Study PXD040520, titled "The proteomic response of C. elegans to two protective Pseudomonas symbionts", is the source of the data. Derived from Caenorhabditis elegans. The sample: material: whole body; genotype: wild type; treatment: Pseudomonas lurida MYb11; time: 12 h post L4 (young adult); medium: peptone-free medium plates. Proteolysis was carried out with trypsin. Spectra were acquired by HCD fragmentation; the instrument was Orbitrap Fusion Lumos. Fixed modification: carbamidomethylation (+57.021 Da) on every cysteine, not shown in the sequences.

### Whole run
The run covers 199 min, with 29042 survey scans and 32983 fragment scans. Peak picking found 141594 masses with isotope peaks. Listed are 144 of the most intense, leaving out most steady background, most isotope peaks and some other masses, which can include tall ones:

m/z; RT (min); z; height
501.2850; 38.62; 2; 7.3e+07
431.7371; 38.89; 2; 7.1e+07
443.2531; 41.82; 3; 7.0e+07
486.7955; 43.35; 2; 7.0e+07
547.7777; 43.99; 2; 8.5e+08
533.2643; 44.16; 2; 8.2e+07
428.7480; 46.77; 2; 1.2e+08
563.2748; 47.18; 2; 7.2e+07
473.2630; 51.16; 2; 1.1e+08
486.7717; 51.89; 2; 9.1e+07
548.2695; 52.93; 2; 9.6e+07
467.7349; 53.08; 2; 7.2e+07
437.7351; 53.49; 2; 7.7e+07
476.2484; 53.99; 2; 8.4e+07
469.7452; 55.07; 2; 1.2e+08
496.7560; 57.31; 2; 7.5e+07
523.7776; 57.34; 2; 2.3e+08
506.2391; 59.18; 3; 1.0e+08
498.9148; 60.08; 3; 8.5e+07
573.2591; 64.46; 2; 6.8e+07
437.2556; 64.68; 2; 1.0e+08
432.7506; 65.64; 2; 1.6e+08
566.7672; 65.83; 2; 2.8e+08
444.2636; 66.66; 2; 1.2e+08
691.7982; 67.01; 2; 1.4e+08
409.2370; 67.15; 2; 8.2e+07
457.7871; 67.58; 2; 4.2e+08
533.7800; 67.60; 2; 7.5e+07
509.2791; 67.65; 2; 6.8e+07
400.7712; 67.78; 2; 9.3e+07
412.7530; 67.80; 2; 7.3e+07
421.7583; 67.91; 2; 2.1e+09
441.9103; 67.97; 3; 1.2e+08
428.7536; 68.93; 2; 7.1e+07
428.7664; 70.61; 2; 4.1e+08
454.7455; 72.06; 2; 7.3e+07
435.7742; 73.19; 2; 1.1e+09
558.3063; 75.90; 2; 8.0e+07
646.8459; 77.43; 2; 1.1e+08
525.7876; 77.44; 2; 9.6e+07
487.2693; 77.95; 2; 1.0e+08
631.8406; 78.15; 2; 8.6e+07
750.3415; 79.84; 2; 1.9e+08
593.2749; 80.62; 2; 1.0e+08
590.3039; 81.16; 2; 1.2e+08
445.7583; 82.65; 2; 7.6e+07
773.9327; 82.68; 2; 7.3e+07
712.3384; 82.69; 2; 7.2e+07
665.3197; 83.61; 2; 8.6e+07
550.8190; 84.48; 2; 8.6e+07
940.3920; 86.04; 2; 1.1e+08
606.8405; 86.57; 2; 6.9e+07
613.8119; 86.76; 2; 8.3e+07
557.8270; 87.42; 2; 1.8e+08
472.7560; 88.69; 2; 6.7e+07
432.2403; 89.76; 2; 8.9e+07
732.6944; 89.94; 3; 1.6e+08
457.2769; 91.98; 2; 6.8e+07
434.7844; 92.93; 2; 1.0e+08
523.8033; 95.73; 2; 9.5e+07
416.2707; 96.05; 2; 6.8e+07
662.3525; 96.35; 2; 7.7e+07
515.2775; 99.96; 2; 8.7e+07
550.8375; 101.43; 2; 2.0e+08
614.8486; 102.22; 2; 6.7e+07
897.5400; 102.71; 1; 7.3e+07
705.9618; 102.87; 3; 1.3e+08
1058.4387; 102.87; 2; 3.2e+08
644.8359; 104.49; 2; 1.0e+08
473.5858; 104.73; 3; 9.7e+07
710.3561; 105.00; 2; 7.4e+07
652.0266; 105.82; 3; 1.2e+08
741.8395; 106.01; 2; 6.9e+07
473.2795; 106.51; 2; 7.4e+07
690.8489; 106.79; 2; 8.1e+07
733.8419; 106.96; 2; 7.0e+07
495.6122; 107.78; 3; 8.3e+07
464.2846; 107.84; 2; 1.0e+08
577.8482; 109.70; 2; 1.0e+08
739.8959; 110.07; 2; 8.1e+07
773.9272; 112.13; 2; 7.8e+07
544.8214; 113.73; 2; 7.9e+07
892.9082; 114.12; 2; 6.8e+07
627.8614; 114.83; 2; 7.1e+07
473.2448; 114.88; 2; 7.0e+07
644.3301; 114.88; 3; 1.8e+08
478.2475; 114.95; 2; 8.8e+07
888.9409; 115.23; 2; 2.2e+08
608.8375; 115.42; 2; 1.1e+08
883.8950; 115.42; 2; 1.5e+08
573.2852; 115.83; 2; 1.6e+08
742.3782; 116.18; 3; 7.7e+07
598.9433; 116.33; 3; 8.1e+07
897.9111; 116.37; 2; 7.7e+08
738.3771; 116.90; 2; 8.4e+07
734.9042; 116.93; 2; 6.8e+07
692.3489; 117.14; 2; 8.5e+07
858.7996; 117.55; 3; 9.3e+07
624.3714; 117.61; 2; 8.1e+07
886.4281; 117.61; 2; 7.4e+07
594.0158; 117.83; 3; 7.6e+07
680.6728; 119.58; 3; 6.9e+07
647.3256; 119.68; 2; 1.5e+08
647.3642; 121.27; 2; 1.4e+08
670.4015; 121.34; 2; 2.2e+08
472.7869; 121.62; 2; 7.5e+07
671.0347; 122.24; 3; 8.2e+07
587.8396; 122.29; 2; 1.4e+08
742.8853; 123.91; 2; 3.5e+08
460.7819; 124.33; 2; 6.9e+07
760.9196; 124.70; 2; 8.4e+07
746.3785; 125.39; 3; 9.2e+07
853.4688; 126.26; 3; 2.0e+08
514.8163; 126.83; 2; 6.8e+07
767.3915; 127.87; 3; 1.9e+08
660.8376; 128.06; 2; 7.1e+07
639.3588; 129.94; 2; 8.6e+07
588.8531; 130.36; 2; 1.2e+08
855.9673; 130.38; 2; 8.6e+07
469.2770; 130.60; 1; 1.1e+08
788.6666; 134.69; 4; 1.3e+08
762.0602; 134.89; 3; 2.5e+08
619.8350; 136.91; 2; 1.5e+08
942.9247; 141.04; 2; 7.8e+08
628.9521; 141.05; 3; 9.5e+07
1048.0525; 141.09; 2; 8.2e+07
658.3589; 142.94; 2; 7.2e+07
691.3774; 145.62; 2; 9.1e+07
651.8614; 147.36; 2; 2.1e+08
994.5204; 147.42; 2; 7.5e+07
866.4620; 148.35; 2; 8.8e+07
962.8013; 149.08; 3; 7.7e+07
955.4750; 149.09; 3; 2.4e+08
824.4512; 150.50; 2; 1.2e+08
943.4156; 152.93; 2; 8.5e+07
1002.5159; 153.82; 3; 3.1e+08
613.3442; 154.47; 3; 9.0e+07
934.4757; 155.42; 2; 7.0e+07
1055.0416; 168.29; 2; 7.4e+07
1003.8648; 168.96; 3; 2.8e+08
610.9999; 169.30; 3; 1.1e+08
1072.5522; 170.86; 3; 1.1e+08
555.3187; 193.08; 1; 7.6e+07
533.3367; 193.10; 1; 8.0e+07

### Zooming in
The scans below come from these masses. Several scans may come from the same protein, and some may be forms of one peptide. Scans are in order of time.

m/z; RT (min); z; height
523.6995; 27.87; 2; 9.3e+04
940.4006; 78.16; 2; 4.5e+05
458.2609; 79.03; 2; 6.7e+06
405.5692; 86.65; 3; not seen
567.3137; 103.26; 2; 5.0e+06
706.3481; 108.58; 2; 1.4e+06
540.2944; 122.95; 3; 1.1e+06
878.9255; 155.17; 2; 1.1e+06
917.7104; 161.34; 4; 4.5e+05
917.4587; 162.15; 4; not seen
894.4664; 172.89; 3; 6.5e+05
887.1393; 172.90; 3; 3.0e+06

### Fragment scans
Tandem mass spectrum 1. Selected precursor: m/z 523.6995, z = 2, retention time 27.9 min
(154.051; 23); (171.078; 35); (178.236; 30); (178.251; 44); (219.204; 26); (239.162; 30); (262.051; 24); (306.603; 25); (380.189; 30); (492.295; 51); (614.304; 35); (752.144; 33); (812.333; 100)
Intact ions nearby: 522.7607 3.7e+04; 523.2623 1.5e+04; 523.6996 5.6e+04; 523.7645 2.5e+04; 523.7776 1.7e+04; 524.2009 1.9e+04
Plausible peptides:
#1 SM[+15.9949]FEDCNK, 0.60
Protein: ATP synthase F(0) complex subunit B2, mitochondrial (asb-2, Q19126), if the peptide is right
Peak labels:
(154.051; 23) [unassigned]; (171.078; 35) [b2-CH4SO]; (178.236; 30) [unassigned]; (178.251; 44) [unassigned]; (219.204; 26) [unassigned]; (239.162; 30) [unassigned]; (262.051; 24) [unassigned]; (306.603; 25) [unassigned]; (380.189; 30) [unassigned]; (492.295; 51) [unassigned]; (614.304; 35) [unassigned]; (752.144; 33) [unassigned]; (812.333; 100) [y6]

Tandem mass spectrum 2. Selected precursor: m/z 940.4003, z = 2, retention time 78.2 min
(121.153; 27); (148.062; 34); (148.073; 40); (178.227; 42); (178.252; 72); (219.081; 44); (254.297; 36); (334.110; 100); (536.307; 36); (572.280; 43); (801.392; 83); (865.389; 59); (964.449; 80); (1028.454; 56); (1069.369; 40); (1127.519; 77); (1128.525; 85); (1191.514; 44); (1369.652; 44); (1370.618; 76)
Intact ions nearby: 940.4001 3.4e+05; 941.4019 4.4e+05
Plausible peptides:
#1 M[+15.9949]ADLNQYYTQNAEM[+15.9949]R, 0.90
Protein: Proteasome subunit alpha type-6 (pas-1, O17586)
Peak labels:
(121.153; 27) [unassigned]; (148.062; 34) [unassigned]; (148.073; 40) [unassigned]; (178.227; 42) [unassigned]; (178.252; 72) [unassigned]; (219.081; 44) [b2]; (254.297; 36) [unassigned]; (334.110; 100) [b3]; (536.307; 36) [unassigned]; (572.280; 43) [y5-CH4SO]; (801.392; 83) [y7-CH4SO]; (865.389; 59) [y7]; (964.449; 80) [y8-CH4SO]; (1028.454; 56) [y8]; (1069.369; 40) [unassigned]; (1127.519; 77) [y9-CH4SO]; (1128.525; 85) [y9-CH4SO 13C]; (1191.514; 44) [y9]; (1369.652; 44) [unassigned]; (1370.618; 76) [unassigned]

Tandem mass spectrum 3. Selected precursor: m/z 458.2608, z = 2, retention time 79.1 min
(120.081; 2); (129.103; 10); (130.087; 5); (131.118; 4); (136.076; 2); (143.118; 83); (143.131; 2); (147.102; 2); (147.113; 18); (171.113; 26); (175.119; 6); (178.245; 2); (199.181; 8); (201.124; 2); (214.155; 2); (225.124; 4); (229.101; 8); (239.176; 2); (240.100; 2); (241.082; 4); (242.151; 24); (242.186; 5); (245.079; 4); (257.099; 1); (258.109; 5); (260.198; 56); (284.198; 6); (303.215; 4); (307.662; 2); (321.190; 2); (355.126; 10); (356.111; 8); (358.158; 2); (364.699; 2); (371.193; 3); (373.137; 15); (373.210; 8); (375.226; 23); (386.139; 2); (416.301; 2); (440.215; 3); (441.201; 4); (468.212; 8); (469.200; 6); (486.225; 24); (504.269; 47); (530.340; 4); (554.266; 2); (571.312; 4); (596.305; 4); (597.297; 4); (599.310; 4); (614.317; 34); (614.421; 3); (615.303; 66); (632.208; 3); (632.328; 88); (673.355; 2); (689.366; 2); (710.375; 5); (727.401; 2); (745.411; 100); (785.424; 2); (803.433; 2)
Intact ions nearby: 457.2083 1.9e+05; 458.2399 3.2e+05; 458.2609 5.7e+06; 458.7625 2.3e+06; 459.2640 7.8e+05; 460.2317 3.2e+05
Plausible peptides:
#1 GLIQEDLK, 0.99
Protein: ATP synthase F(0) complex subunit B2, mitochondrial (asb-2, Q19126) (or a close relative)
Peak labels:
(120.081; 2) [unassigned]; (129.103; 10) [y1-H2O]; (130.087; 5) [y1-NH3]; (131.118; 4) [unassigned]; (136.076; 2) [unassigned]; (143.118; 83) [a2]; (143.131; 2) [unassigned]; (147.102; 2) [unassigned]; (147.113; 18) [y1]; (171.113; 26) [b2]; (175.119; 6) [unassigned]; (178.245; 2) [unassigned]; (199.181; 8) [unassigned]; (201.124; 2) [unassigned]; (214.155; 2) [internal-IQ-CO]; (225.124; 4) [unassigned]; (229.101; 8) [unassigned]; (239.176; 2) [unassigned]; (240.100; 2) [internal-QE-H2O]; (241.082; 4) [unassigned]; (242.151; 24) [internal-IQ]; (242.186; 5) [y2-H2O]; (245.079; 4) [internal-ED]; (257.099; 1) [unassigned]; (258.109; 5) [internal-QE]; (260.198; 56) [y2]; (284.198; 6) [b3]; (303.215; 4) [unassigned]; (307.662; 2) [y5-H2O++]; (321.190; 2) [unassigned]; (355.126; 10) [internal-QED-H2O]; (356.111; 8) [unassigned]; (358.158; 2) [unassigned]; (364.699; 2) [y6-NH3++]; (371.193; 3) [internal-IQE]; (373.137; 15) [internal-QED]; (373.210; 8) [y6++]; (375.226; 23) [y3]; (386.139; 2) [unassigned]; (416.301; 2) [unassigned]; (440.215; 3) [unassigned]; (441.201; 4) [unassigned]; (468.212; 8) [unassigned]; (469.200; 6) [unassigned]; (486.225; 24) [unassigned]; (504.269; 47) [y4]; (530.340; 4) [unassigned]; (554.266; 2) [unassigned]; (571.312; 4) [unassigned]; (596.305; 4) [unassigned]; (597.297; 4) [unassigned]; (599.310; 4) [unassigned]; (614.317; 34) [y5-H2O]; (614.421; 3) [unassigned]; (615.303; 66) [y5-NH3]; (632.208; 3) [unassigned]; (632.328; 88) [y5]; (673.355; 2) [unassigned]; (689.366; 2) [unassigned]; (710.375; 5) [unassigned]; (727.401; 2) [y6-H2O]; (745.411; 100) [y6]; (785.424; 2) [unassigned]; (803.433; 2) [unassigned]

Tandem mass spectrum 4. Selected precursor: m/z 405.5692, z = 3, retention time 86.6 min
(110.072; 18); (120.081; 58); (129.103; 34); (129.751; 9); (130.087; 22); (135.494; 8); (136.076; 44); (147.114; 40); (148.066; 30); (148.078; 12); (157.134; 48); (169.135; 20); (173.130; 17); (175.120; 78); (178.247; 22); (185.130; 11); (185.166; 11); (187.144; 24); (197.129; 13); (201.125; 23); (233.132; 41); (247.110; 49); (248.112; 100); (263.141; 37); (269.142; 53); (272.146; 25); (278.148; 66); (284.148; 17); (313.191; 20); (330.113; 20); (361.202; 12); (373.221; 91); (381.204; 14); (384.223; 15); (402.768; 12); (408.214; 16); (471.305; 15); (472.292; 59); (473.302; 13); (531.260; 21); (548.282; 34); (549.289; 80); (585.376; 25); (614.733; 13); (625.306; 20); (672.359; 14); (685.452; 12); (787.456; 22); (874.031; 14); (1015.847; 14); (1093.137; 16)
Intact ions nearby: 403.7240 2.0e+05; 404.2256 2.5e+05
Plausible peptides:
#1 AIQAM[+15.9949]VIVPTR, 0.99
Protein: ATP-dependent RNA helicase cgh-1 (cgh-1, Q95YF3)
Peak labels:
(110.072; 18) [unassigned]; (120.081; 58) [unassigned]; (129.103; 34) [unassigned]; (129.751; 9) [unassigned]; (130.087; 22) [unassigned]; (135.494; 8) [unassigned]; (136.076; 44) [unassigned]; (147.114; 40) [unassigned]; (148.066; 30) [unassigned]; (148.078; 12) [unassigned]; (157.134; 48) [a2]; (169.135; 20) [unassigned]; (173.130; 17) [unassigned]; (175.120; 78) [y1]; (178.247; 22) [unassigned]; (185.130; 11) [b2]; (185.166; 11) [unassigned]; (187.144; 24) [unassigned]; (197.129; 13) [unassigned]; (201.125; 23) [unassigned]; (233.132; 41) [unassigned]; (247.110; 49) [unassigned]; (248.112; 100) [unassigned]; (263.141; 37) [unassigned]; (269.142; 53) [unassigned]; (272.146; 25) [unassigned]; (278.148; 66) [unassigned]; (284.148; 17) [unassigned]; (313.191; 20) [b3]; (330.113; 20) [unassigned]; (361.202; 12) [unassigned]; (373.221; 91) [y3]; (381.204; 14) [unassigned]; (384.223; 15) [b4]; (402.768; 12) [unassigned]; (408.214; 16) [unassigned]; (471.305; 15) [unassigned]; (472.292; 59) [y4]; (473.302; 13) [unassigned]; (531.260; 21) [b5]; (548.282; 34) [unassigned]; (549.289; 80) [unassigned]; (585.376; 25) [y5]; (614.733; 13) [unassigned]; (625.306; 20) [unassigned]; (672.359; 14) [unassigned]; (685.452; 12) [unassigned]; (787.456; 22) [unassigned]; (874.031; 14) [unassigned]; (1015.847; 14) [unassigned]; (1093.137; 16) [unassigned]

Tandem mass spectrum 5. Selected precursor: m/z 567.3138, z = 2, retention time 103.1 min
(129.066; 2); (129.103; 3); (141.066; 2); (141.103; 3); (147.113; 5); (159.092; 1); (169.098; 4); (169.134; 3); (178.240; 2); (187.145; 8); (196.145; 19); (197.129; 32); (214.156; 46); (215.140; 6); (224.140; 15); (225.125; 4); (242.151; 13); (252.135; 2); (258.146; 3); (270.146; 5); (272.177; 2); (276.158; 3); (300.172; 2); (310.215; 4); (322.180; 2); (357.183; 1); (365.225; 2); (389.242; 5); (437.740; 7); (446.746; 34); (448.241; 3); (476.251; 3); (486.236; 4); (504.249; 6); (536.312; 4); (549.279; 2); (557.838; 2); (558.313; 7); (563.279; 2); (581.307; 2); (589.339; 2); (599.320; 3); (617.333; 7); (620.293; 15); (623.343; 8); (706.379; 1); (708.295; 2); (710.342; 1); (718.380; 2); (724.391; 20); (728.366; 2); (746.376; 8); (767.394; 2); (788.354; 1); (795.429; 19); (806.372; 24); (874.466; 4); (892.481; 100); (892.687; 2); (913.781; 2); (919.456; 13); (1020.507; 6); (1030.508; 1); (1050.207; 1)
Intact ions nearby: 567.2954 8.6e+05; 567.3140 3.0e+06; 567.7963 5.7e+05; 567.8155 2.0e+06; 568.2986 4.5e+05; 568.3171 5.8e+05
Plausible peptides:
#1 QLPATSFLEK, 0.99
Protein: Proteasome subunit alpha type-6 (pas-1, O17586)
Peak labels:
(129.066; 2) [unassigned]; (129.103; 3) [y1-H2O]; (141.066; 2) [unassigned]; (141.103; 3) [internal-PA-CO]; (147.113; 5) [y1]; (159.092; 1) [unassigned]; (169.098; 4) [internal-PA]; (169.134; 3) [unassigned]; (178.240; 2) [unassigned]; (187.145; 8) [unassigned]; (196.145; 19) [unassigned]; (197.129; 32) [unassigned]; (214.156; 46) [a2]; (215.140; 6) [unassigned]; (224.140; 15) [b2-H2O]; (225.125; 4) [b2-NH3]; (242.151; 13) [b2]; (252.135; 2) [internal-PAT-H2O]; (258.146; 3) [y2-H2O]; (270.146; 5) [internal-PAT]; (272.177; 2) [unassigned]; (276.158; 3) [y2]; (300.172; 2) [unassigned]; (310.215; 4) [unassigned]; (322.180; 2) [b3-NH3]; (357.183; 1) [unassigned]; (365.225; 2) [unassigned]; (389.242; 5) [y3]; (437.740; 7) [y8-H2O++]; (446.746; 34) [y8++]; (448.241; 3) [unassigned]; (476.251; 3) [unassigned]; (486.236; 4) [unassigned]; (504.249; 6) [internal-PATSF]; (536.312; 4) [y4]; (549.279; 2) [unassigned]; (557.838; 2) [unassigned]; (558.313; 7) [p-H2O++]; (563.279; 2) [unassigned]; (581.307; 2) [unassigned]; (589.339; 2) [unassigned]; (599.320; 3) [unassigned]; (617.333; 7) [internal-PATSFL]; (620.293; 15) [unassigned]; (623.343; 8) [y5]; (706.379; 1) [y6-H2O]; (708.295; 2) [unassigned]; (710.342; 1) [unassigned]; (718.380; 2) [unassigned]; (724.391; 20) [y6]; (728.366; 2) [b7-NH3]; (746.376; 8) [unassigned]; (767.394; 2) [unassigned]; (788.354; 1) [unassigned]; (795.429; 19) [y7]; (806.372; 24) [unassigned]; (874.466; 4) [y8-H2O]; (892.481; 100) [y8]; (892.687; 2) [unassigned]; (913.781; 2) [unassigned]; (919.456; 13) [unassigned]; (1020.507; 6) [unassigned]; (1030.508; 1) [unassigned]; (1050.207; 1) [unassigned]

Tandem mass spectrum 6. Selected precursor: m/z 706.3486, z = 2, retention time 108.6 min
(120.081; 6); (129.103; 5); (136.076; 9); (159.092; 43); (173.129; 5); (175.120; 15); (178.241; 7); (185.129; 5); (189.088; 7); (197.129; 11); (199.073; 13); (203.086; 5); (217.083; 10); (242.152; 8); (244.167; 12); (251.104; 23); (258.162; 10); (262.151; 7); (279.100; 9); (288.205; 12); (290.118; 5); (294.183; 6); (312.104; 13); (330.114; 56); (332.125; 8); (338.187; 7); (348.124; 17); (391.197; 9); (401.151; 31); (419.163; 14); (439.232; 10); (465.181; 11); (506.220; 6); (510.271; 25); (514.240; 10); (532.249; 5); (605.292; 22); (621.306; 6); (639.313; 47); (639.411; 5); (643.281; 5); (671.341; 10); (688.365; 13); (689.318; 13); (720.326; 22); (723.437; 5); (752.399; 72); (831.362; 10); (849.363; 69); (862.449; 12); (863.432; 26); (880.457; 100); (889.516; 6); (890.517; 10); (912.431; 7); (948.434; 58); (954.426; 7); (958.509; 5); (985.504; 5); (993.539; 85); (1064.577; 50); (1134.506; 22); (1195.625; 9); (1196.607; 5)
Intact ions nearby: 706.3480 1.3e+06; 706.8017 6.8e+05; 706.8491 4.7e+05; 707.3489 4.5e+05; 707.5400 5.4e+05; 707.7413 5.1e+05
Plausible peptides:
#1 ESMALQLEATYR, 0.99
Protein: ATP synthase F(0) complex subunit B2, mitochondrial (asb-2, Q19126)
Peak labels:
(120.081; 6) [unassigned]; (129.103; 5) [unassigned]; (136.076; 9) [imm Y]; (159.092; 43) [unassigned]; (173.129; 5) [unassigned]; (175.120; 15) [y1]; (178.241; 7) [unassigned]; (185.129; 5) [internal-AL]; (189.088; 7) [a2]; (197.129; 11) [unassigned]; (199.073; 13) [b2-H2O]; (203.086; 5) [internal-MA]; (217.083; 10) [b2]; (242.152; 8) [internal-LQ]; (244.167; 12) [unassigned]; (251.104; 23) [unassigned]; (258.162; 10) [unassigned]; (262.151; 7) [unassigned]; (279.100; 9) [unassigned]; (288.205; 12) [unassigned]; (290.118; 5) [internal-SMA]; (294.183; 6) [unassigned]; (312.104; 13) [unassigned]; (330.114; 56) [b3-H2O]; (332.125; 8) [unassigned]; (338.187; 7) [y2]; (348.124; 17) [b3]; (391.197; 9) [unassigned]; (401.151; 31) [b4-H2O]; (419.163; 14) [b4]; (439.232; 10) [y3]; (465.181; 11) [unassigned]; (506.220; 6) [unassigned]; (510.271; 25) [y4]; (514.240; 10) [b5-H2O]; (532.249; 5) [b5]; (605.292; 22) [unassigned]; (621.306; 6) [y5-H2O]; (639.313; 47) [y5]; (639.411; 5) [unassigned]; (643.281; 5) [b6-NH3]; (671.341; 10) [unassigned]; (688.365; 13) [unassigned]; (689.318; 13) [unassigned]; (720.326; 22) [unassigned]; (723.437; 5) [unassigned]; (752.399; 72) [y6]; (831.362; 10) [unassigned]; (849.363; 69) [unassigned]; (862.449; 12) [y7-H2O]; (863.432; 26) [y7-NH3]; (880.457; 100) [y7]; (889.516; 6) [unassigned]; (890.517; 10) [unassigned]; (912.431; 7) [unassigned]; (948.434; 58) [unassigned]; (954.426; 7) [unassigned]; (958.509; 5) [unassigned]; (985.504; 5) [unassigned]; (993.539; 85) [y8]; (1064.577; 50) [y9]; (1134.506; 22) [unassigned]; (1195.625; 9) [y10]; (1196.607; 5) [unassigned]

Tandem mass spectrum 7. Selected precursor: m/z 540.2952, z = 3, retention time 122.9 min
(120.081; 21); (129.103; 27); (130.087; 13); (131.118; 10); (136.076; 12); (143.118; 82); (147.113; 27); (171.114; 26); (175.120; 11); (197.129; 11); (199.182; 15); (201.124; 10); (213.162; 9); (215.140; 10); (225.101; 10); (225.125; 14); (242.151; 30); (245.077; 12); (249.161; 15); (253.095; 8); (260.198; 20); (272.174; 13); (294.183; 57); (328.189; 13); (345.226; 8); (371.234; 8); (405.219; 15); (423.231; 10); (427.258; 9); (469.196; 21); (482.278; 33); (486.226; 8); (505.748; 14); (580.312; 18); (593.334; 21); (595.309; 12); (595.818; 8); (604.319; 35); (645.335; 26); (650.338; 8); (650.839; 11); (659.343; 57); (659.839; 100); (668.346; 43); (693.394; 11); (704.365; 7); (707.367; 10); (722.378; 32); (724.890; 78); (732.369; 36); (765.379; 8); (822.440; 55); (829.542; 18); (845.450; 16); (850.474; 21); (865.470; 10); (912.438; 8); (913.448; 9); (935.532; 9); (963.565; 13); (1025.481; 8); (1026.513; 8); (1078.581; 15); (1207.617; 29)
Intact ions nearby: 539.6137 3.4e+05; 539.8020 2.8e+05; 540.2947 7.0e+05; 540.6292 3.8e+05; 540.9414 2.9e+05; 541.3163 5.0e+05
Relative to scan 3, the neutral mass is about 703.36 Da heavier. Shared peaks include that scan's b2 and y1. Moved by the same mass, divided by the ion's charge: scan 3's y2 to 963.57 (y8 here), y3 to 1078.58 (y9 here), y4 to 1207.62 (y10 here), y6++ to 724.89 (y12++ here).
Plausible peptides:
#1 GLIQEDLKEAVEFK, 0.99
Protein: ATP synthase F(0) complex subunit B2, mitochondrial (asb-2, Q19126)
Peak labels:
(120.081; 21) [imm F]; (129.103; 27) [y1-H2O]; (130.087; 13) [y1-NH3]; (131.118; 10) [unassigned]; (136.076; 12) [unassigned]; (143.118; 82) [a2]; (147.113; 27) [y1]; (171.114; 26) [b2]; (175.120; 11) [unassigned]; (197.129; 11) [unassigned]; (199.182; 15) [unassigned]; (201.124; 10) [unassigned]; (213.162; 9) [unassigned]; (215.140; 10) [unassigned]; (225.101; 10) [unassigned]; (225.125; 14) [unassigned]; (242.151; 30) [internal-IQ]; (245.077; 12) [internal-ED]; (249.161; 15) [unassigned]; (253.095; 8) [unassigned]; (260.198; 20) [unassigned]; (272.174; 13) [unassigned]; (294.183; 57) [y2]; (328.189; 13) [unassigned]; (345.226; 8) [unassigned]; (371.234; 8) [internal-LKE]; (405.219; 15) [y3-H2O]; (423.231; 10) [y3]; (427.258; 9) [unassigned]; (469.196; 21) [unassigned]; (482.278; 33) [y8++]; (486.226; 8) [internal-IQED]; (505.748; 14) [unassigned]; (580.312; 18) [unassigned]; (593.334; 21) [y5]; (595.309; 12) [y10-H2O++]; (595.818; 8) [unassigned]; (604.319; 35) [y10++]; (645.335; 26) [unassigned]; (650.338; 8) [unassigned]; (650.839; 11) [unassigned]; (659.343; 57) [y11-H2O++]; (659.839; 100) [y11-NH3++]; (668.346; 43) [y11++]; (693.394; 11) [unassigned]; (704.365; 7) [y6-H2O]; (707.367; 10) [unassigned]; (722.378; 32) [y6]; (724.890; 78) [y12++]; (732.369; 36) [unassigned]; (765.379; 8) [unassigned]; (822.440; 55) [unassigned]; (829.542; 18) [unassigned]; (845.450; 16) [unassigned]; (850.474; 21) [y7]; (865.470; 10) [unassigned]; (912.438; 8) [unassigned]; (913.448; 9) [unassigned]; (935.532; 9) [unassigned]; (963.565; 13) [y8]; (1025.481; 8) [unassigned]; (1026.513; 8) [unassigned]; (1078.581; 15) [y9]; (1207.617; 29) [y10]

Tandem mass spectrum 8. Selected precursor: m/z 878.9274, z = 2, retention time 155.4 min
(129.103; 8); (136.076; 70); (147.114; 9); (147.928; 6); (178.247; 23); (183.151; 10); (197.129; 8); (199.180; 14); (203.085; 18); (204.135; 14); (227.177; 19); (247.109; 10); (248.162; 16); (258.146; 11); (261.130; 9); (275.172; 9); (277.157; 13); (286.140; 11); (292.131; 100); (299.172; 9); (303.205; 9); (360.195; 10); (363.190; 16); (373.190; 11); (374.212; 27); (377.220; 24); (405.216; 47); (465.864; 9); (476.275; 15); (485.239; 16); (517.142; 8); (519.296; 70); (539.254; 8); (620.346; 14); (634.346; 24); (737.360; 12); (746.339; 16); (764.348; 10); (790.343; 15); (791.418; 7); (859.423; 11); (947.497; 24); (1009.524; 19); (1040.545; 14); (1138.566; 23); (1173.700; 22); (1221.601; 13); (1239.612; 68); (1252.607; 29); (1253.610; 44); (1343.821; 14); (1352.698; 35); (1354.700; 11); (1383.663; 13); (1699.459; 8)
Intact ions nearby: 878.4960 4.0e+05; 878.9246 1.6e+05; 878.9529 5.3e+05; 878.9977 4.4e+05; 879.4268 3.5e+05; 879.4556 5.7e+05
Plausible peptides:
#1 LLM[+15.9949]MPDSWFTPFQK, 0.98
Protein: ATP synthase F(0) complex subunit B2, mitochondrial (asb-2, Q19126)
Peak labels:
(129.103; 8) [y1-H2O]; (136.076; 70) [unassigned]; (147.114; 9) [y1]; (147.928; 6) [unassigned]; (178.247; 23) [unassigned]; (183.151; 10) [unassigned]; (197.129; 8) [unassigned]; (199.180; 14) [a2]; (203.085; 18) [unassigned]; (204.135; 14) [unassigned]; (227.177; 19) [b2]; (247.109; 10) [unassigned]; (248.162; 16) [unassigned]; (258.146; 11) [y2-NH3]; (261.130; 9) [unassigned]; (275.172; 9) [y2]; (277.157; 13) [unassigned]; (286.140; 11) [unassigned]; (292.131; 100) [unassigned]; (299.172; 9) [unassigned]; (303.205; 9) [unassigned]; (360.195; 10) [unassigned]; (363.190; 16) [unassigned]; (373.190; 11) [internal-PFQ]; (374.212; 27) [b3]; (377.220; 24) [unassigned]; (405.216; 47) [y3-NH3]; (465.864; 9) [unassigned]; (476.275; 15) [unassigned]; (485.239; 16) [unassigned]; (517.142; 8) [unassigned]; (519.296; 70) [y4]; (539.254; 8) [unassigned]; (620.346; 14) [y5]; (634.346; 24) [unassigned]; (737.360; 12) [unassigned]; (746.339; 16) [unassigned]; (764.348; 10) [unassigned]; (790.343; 15) [unassigned]; (791.418; 7) [unassigned]; (859.423; 11) [unassigned]; (947.497; 24) [unassigned]; (1009.524; 19) [unassigned]; (1040.545; 14) [y8]; (1138.566; 23) [unassigned]; (1173.700; 22) [unassigned]; (1221.601; 13) [unassigned]; (1239.612; 68) [unassigned]; (1252.607; 29) [y10]; (1253.610; 44) [unassigned]; (1343.821; 14) [unassigned]; (1352.698; 35) [unassigned]; (1354.700; 11) [unassigned]; (1383.663; 13) [y11]; (1699.459; 8) [unassigned]
Probably mixed in: GAYLITEDFLSAIDTK (2+), giving 248.16 [y2] | 292.13 [b3] | 363.19 [y3] | 476.28 [y4] | 634.35 [y6] | 1009.52 [y9] | 1138.57 [y10] | 1239.61 [y11] | 1352.70 [y12]

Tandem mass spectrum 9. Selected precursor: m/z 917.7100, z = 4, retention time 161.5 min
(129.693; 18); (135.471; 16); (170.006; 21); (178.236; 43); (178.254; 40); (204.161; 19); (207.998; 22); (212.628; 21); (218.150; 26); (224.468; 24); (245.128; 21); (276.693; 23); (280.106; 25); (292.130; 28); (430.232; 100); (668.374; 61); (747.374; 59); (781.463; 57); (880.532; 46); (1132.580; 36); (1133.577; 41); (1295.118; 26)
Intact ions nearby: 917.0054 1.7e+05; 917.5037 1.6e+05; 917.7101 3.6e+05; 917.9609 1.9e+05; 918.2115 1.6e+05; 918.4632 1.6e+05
Plausible peptides:
#1 RVPDSLIVADTVTSVYQISQSVGCCAIGM[+15.9949]IPDAK as its M+1 isotope, 0.60
Protein: Proteasome subunit alpha type-6 (pas-1, O17586), if the peptide is right
Peak labels:
(129.693; 18) [unassigned]; (135.471; 16) [unassigned]; (170.006; 21) [unassigned]; (178.236; 43) [unassigned]; (178.254; 40) [unassigned]; (204.161; 19) [unassigned]; (207.998; 22) [unassigned]; (212.628; 21) [unassigned]; (218.150; 26) [y2]; (224.468; 24) [unassigned]; (245.128; 21) [unassigned]; (276.693; 23) [unassigned]; (280.106; 25) [unassigned]; (292.130; 28) [internal-YQ]; (430.232; 100) [y4]; (668.374; 61) [b6]; (747.374; 59) [y7]; (781.463; 57) [b7]; (880.532; 46) [b8]; (1132.580; 36) [unassigned]; (1133.577; 41) [unassigned]; (1295.118; 26) [unassigned]

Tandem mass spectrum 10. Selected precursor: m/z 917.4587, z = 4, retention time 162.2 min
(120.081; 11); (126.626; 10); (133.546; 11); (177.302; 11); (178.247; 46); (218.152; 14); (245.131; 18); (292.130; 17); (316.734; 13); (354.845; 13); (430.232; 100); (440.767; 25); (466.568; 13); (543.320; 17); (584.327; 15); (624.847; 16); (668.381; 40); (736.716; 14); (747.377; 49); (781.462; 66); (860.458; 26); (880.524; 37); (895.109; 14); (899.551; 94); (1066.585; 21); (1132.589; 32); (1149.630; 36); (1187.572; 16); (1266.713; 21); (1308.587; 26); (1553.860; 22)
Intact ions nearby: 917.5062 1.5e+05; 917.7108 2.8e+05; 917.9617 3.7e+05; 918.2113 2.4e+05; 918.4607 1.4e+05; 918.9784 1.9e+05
Plausible peptides:
#1 RVPDSLIVADTVTSVYQISQSVGCCAIGM[+15.9949]IPDAK, 0.90
Protein: Proteasome subunit alpha type-6 (pas-1, O17586)
Peak labels:
(120.081; 11) [b2-NH3++]; (126.626; 10) [unassigned]; (133.546; 11) [unassigned]; (177.302; 11) [unassigned]; (178.247; 46) [unassigned]; (218.152; 14) [y2]; (245.131; 18) [unassigned]; (292.130; 17) [internal-YQ]; (316.734; 13) [unassigned]; (354.845; 13) [unassigned]; (430.232; 100) [y4]; (440.767; 25) [b8++]; (466.568; 13) [unassigned]; (543.320; 17) [y5]; (584.327; 15) [b11++]; (624.847; 16) [b12-H2O++]; (668.381; 40) [b6]; (736.716; 14) [unassigned]; (747.377; 49) [y7]; (781.462; 66) [b7]; (860.458; 26) [y8]; (880.524; 37) [b8]; (895.109; 14) [unassigned]; (899.551; 94) [unassigned]; (1066.585; 21) [b10]; (1132.589; 32) [unassigned]; (1149.630; 36) [b11-H2O]; (1187.572; 16) [unassigned]; (1266.713; 21) [b12]; (1308.587; 26) [y12]; (1553.860; 22) [b15]

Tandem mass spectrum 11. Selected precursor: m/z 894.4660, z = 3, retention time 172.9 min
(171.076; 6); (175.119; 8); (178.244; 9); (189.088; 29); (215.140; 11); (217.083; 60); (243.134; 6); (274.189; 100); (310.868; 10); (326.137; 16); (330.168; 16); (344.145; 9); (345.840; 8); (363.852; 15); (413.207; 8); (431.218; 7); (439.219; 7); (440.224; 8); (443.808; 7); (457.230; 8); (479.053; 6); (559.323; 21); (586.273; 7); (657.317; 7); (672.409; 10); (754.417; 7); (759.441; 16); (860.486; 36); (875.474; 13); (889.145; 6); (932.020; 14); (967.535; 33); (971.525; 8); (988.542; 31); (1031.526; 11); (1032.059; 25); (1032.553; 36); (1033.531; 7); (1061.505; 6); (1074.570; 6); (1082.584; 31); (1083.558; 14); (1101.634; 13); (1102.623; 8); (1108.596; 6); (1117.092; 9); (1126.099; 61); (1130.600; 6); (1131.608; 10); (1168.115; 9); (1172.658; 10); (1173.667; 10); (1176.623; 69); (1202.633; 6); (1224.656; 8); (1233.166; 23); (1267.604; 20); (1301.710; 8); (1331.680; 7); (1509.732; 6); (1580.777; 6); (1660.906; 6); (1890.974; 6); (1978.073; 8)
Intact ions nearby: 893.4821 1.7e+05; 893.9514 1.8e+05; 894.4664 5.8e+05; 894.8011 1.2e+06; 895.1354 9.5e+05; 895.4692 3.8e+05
Plausible peptides: unidentified

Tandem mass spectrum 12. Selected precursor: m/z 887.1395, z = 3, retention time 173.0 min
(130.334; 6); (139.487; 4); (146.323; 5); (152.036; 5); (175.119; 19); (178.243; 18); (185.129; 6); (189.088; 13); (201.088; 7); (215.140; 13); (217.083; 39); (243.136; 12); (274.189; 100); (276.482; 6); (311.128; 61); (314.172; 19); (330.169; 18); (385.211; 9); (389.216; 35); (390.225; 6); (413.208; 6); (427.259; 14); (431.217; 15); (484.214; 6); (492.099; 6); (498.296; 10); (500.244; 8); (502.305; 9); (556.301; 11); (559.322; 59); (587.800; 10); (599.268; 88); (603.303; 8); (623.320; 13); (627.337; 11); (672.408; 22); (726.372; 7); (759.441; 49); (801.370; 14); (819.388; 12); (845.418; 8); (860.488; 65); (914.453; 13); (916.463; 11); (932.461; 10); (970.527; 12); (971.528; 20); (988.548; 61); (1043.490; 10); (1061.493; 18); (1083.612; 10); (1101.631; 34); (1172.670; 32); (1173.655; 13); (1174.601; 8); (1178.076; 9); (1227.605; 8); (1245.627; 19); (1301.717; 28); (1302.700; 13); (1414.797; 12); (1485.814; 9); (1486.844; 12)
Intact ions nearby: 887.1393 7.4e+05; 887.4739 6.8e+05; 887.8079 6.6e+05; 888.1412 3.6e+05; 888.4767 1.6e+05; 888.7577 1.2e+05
Plausible peptides:
#1 SELTSTEAIELAIEALQTSLGIDVR, 0.99
Protein: Proteasome subunit alpha type-6 (pas-1, O17586)
Peak labels:
(130.334; 6) [unassigned]; (139.487; 4) [unassigned]; (146.323; 5) [unassigned]; (152.036; 5) [unassigned]; (175.119; 19) [y1]; (178.243; 18) [unassigned]; (185.129; 6) [internal-AI]; (189.088; 13) [a2]; (201.088; 7) [internal-EA]; (215.140; 13) [internal-LT]; (217.083; 39) [b2]; (243.136; 12) [internal-EL]; (274.189; 100) [y2]; (276.482; 6) [unassigned]; (311.128; 61) [unassigned]; (314.172; 19) [internal-EAI]; (330.169; 18) [b3]; (385.211; 9) [internal-AIEA]; (389.216; 35) [y3]; (390.225; 6) [unassigned]; (413.208; 6) [b4-H2O]; (427.259; 14) [internal-AIEL]; (431.217; 15) [b4]; (484.214; 6) [unassigned]; (492.099; 6) [unassigned]; (498.296; 10) [unassigned]; (500.244; 8) [unassigned]; (502.305; 9) [y4]; (556.301; 11) [unassigned]; (559.322; 59) [y5]; (587.800; 10) [unassigned]; (599.268; 88) [unassigned]; (603.303; 8) [unassigned]; (623.320; 13) [unassigned]; (627.337; 11) [unassigned]; (672.408; 22) [y6]; (726.372; 7) [unassigned]; (759.441; 49) [y7]; (801.370; 14) [b8-H2O]; (819.388; 12) [unassigned]; (845.418; 8) [unassigned]; (860.488; 65) [y8]; (914.453; 13) [b9-H2O]; (916.463; 11) [unassigned]; (932.461; 10) [b9]; (970.527; 12) [unassigned]; (971.528; 20) [y9-NH3]; (988.548; 61) [y9]; (1043.490; 10) [b10-H2O]; (1061.493; 18) [unassigned]; (1083.612; 10) [y10-H2O]; (1101.631; 34) [y10]; (1172.670; 32) [y11]; (1173.655; 13) [unassigned]; (1174.601; 8) [b11]; (1178.076; 9) [unassigned]; (1227.605; 8) [unassigned]; (1245.627; 19) [b12]; (1301.717; 28) [y12]; (1302.700; 13) [unassigned]; (1414.797; 12) [y13]; (1485.814; 9) [unassigned]; (1486.844; 12) [unassigned]

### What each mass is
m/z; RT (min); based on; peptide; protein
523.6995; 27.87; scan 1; SM[+15.9949]FEDCNK (uncertain); asb-2, if the peptide is right
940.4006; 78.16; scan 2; M[+15.9949]ADLNQYYTQNAEM[+15.9949]R; pas-1
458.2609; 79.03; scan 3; GLIQEDLK; asb-2 (or a close relative)
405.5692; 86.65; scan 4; AIQAM[+15.9949]VIVPTR; cgh-1
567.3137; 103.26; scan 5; QLPATSFLEK; pas-1
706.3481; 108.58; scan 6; ESMALQLEATYR; asb-2
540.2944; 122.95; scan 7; GLIQEDLKEAVEFK; asb-2
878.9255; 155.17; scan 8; LLM[+15.9949]MPDSWFTPFQK; asb-2
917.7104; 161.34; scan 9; RVPDSLIVADTVTSVYQISQSVGCCAIGM[+15.9949]IPDAK as its M+1 isotope (uncertain); pas-1, if the peptide is right
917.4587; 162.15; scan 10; RVPDSLIVADTVTSVYQISQSVGCCAIGM[+15.9949]IPDAK; pas-1
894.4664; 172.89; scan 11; no label; -
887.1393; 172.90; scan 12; SELTSTEAIELAIEALQTSLGIDVR; pas-1

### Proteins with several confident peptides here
- Scans 2, 5, 10 and 12: 4 peptides of Proteasome subunit alpha type-6 (pas-1, O17586). These scans cover residues 55-88, 118-132, 172-181 and 187-211 of its 246 residues. Scan 9 may belong here too.
- Scans 3, 6, 7 and 8: 4 peptides of ATP synthase F(0) complex subunit B2, mitochondrial (asb-2, Q19126). These scans cover residues 109-122, 190-203 and 226-237 of its 305 residues. 1 of the peptides could also come from a close relative. Scan 1 may belong here too.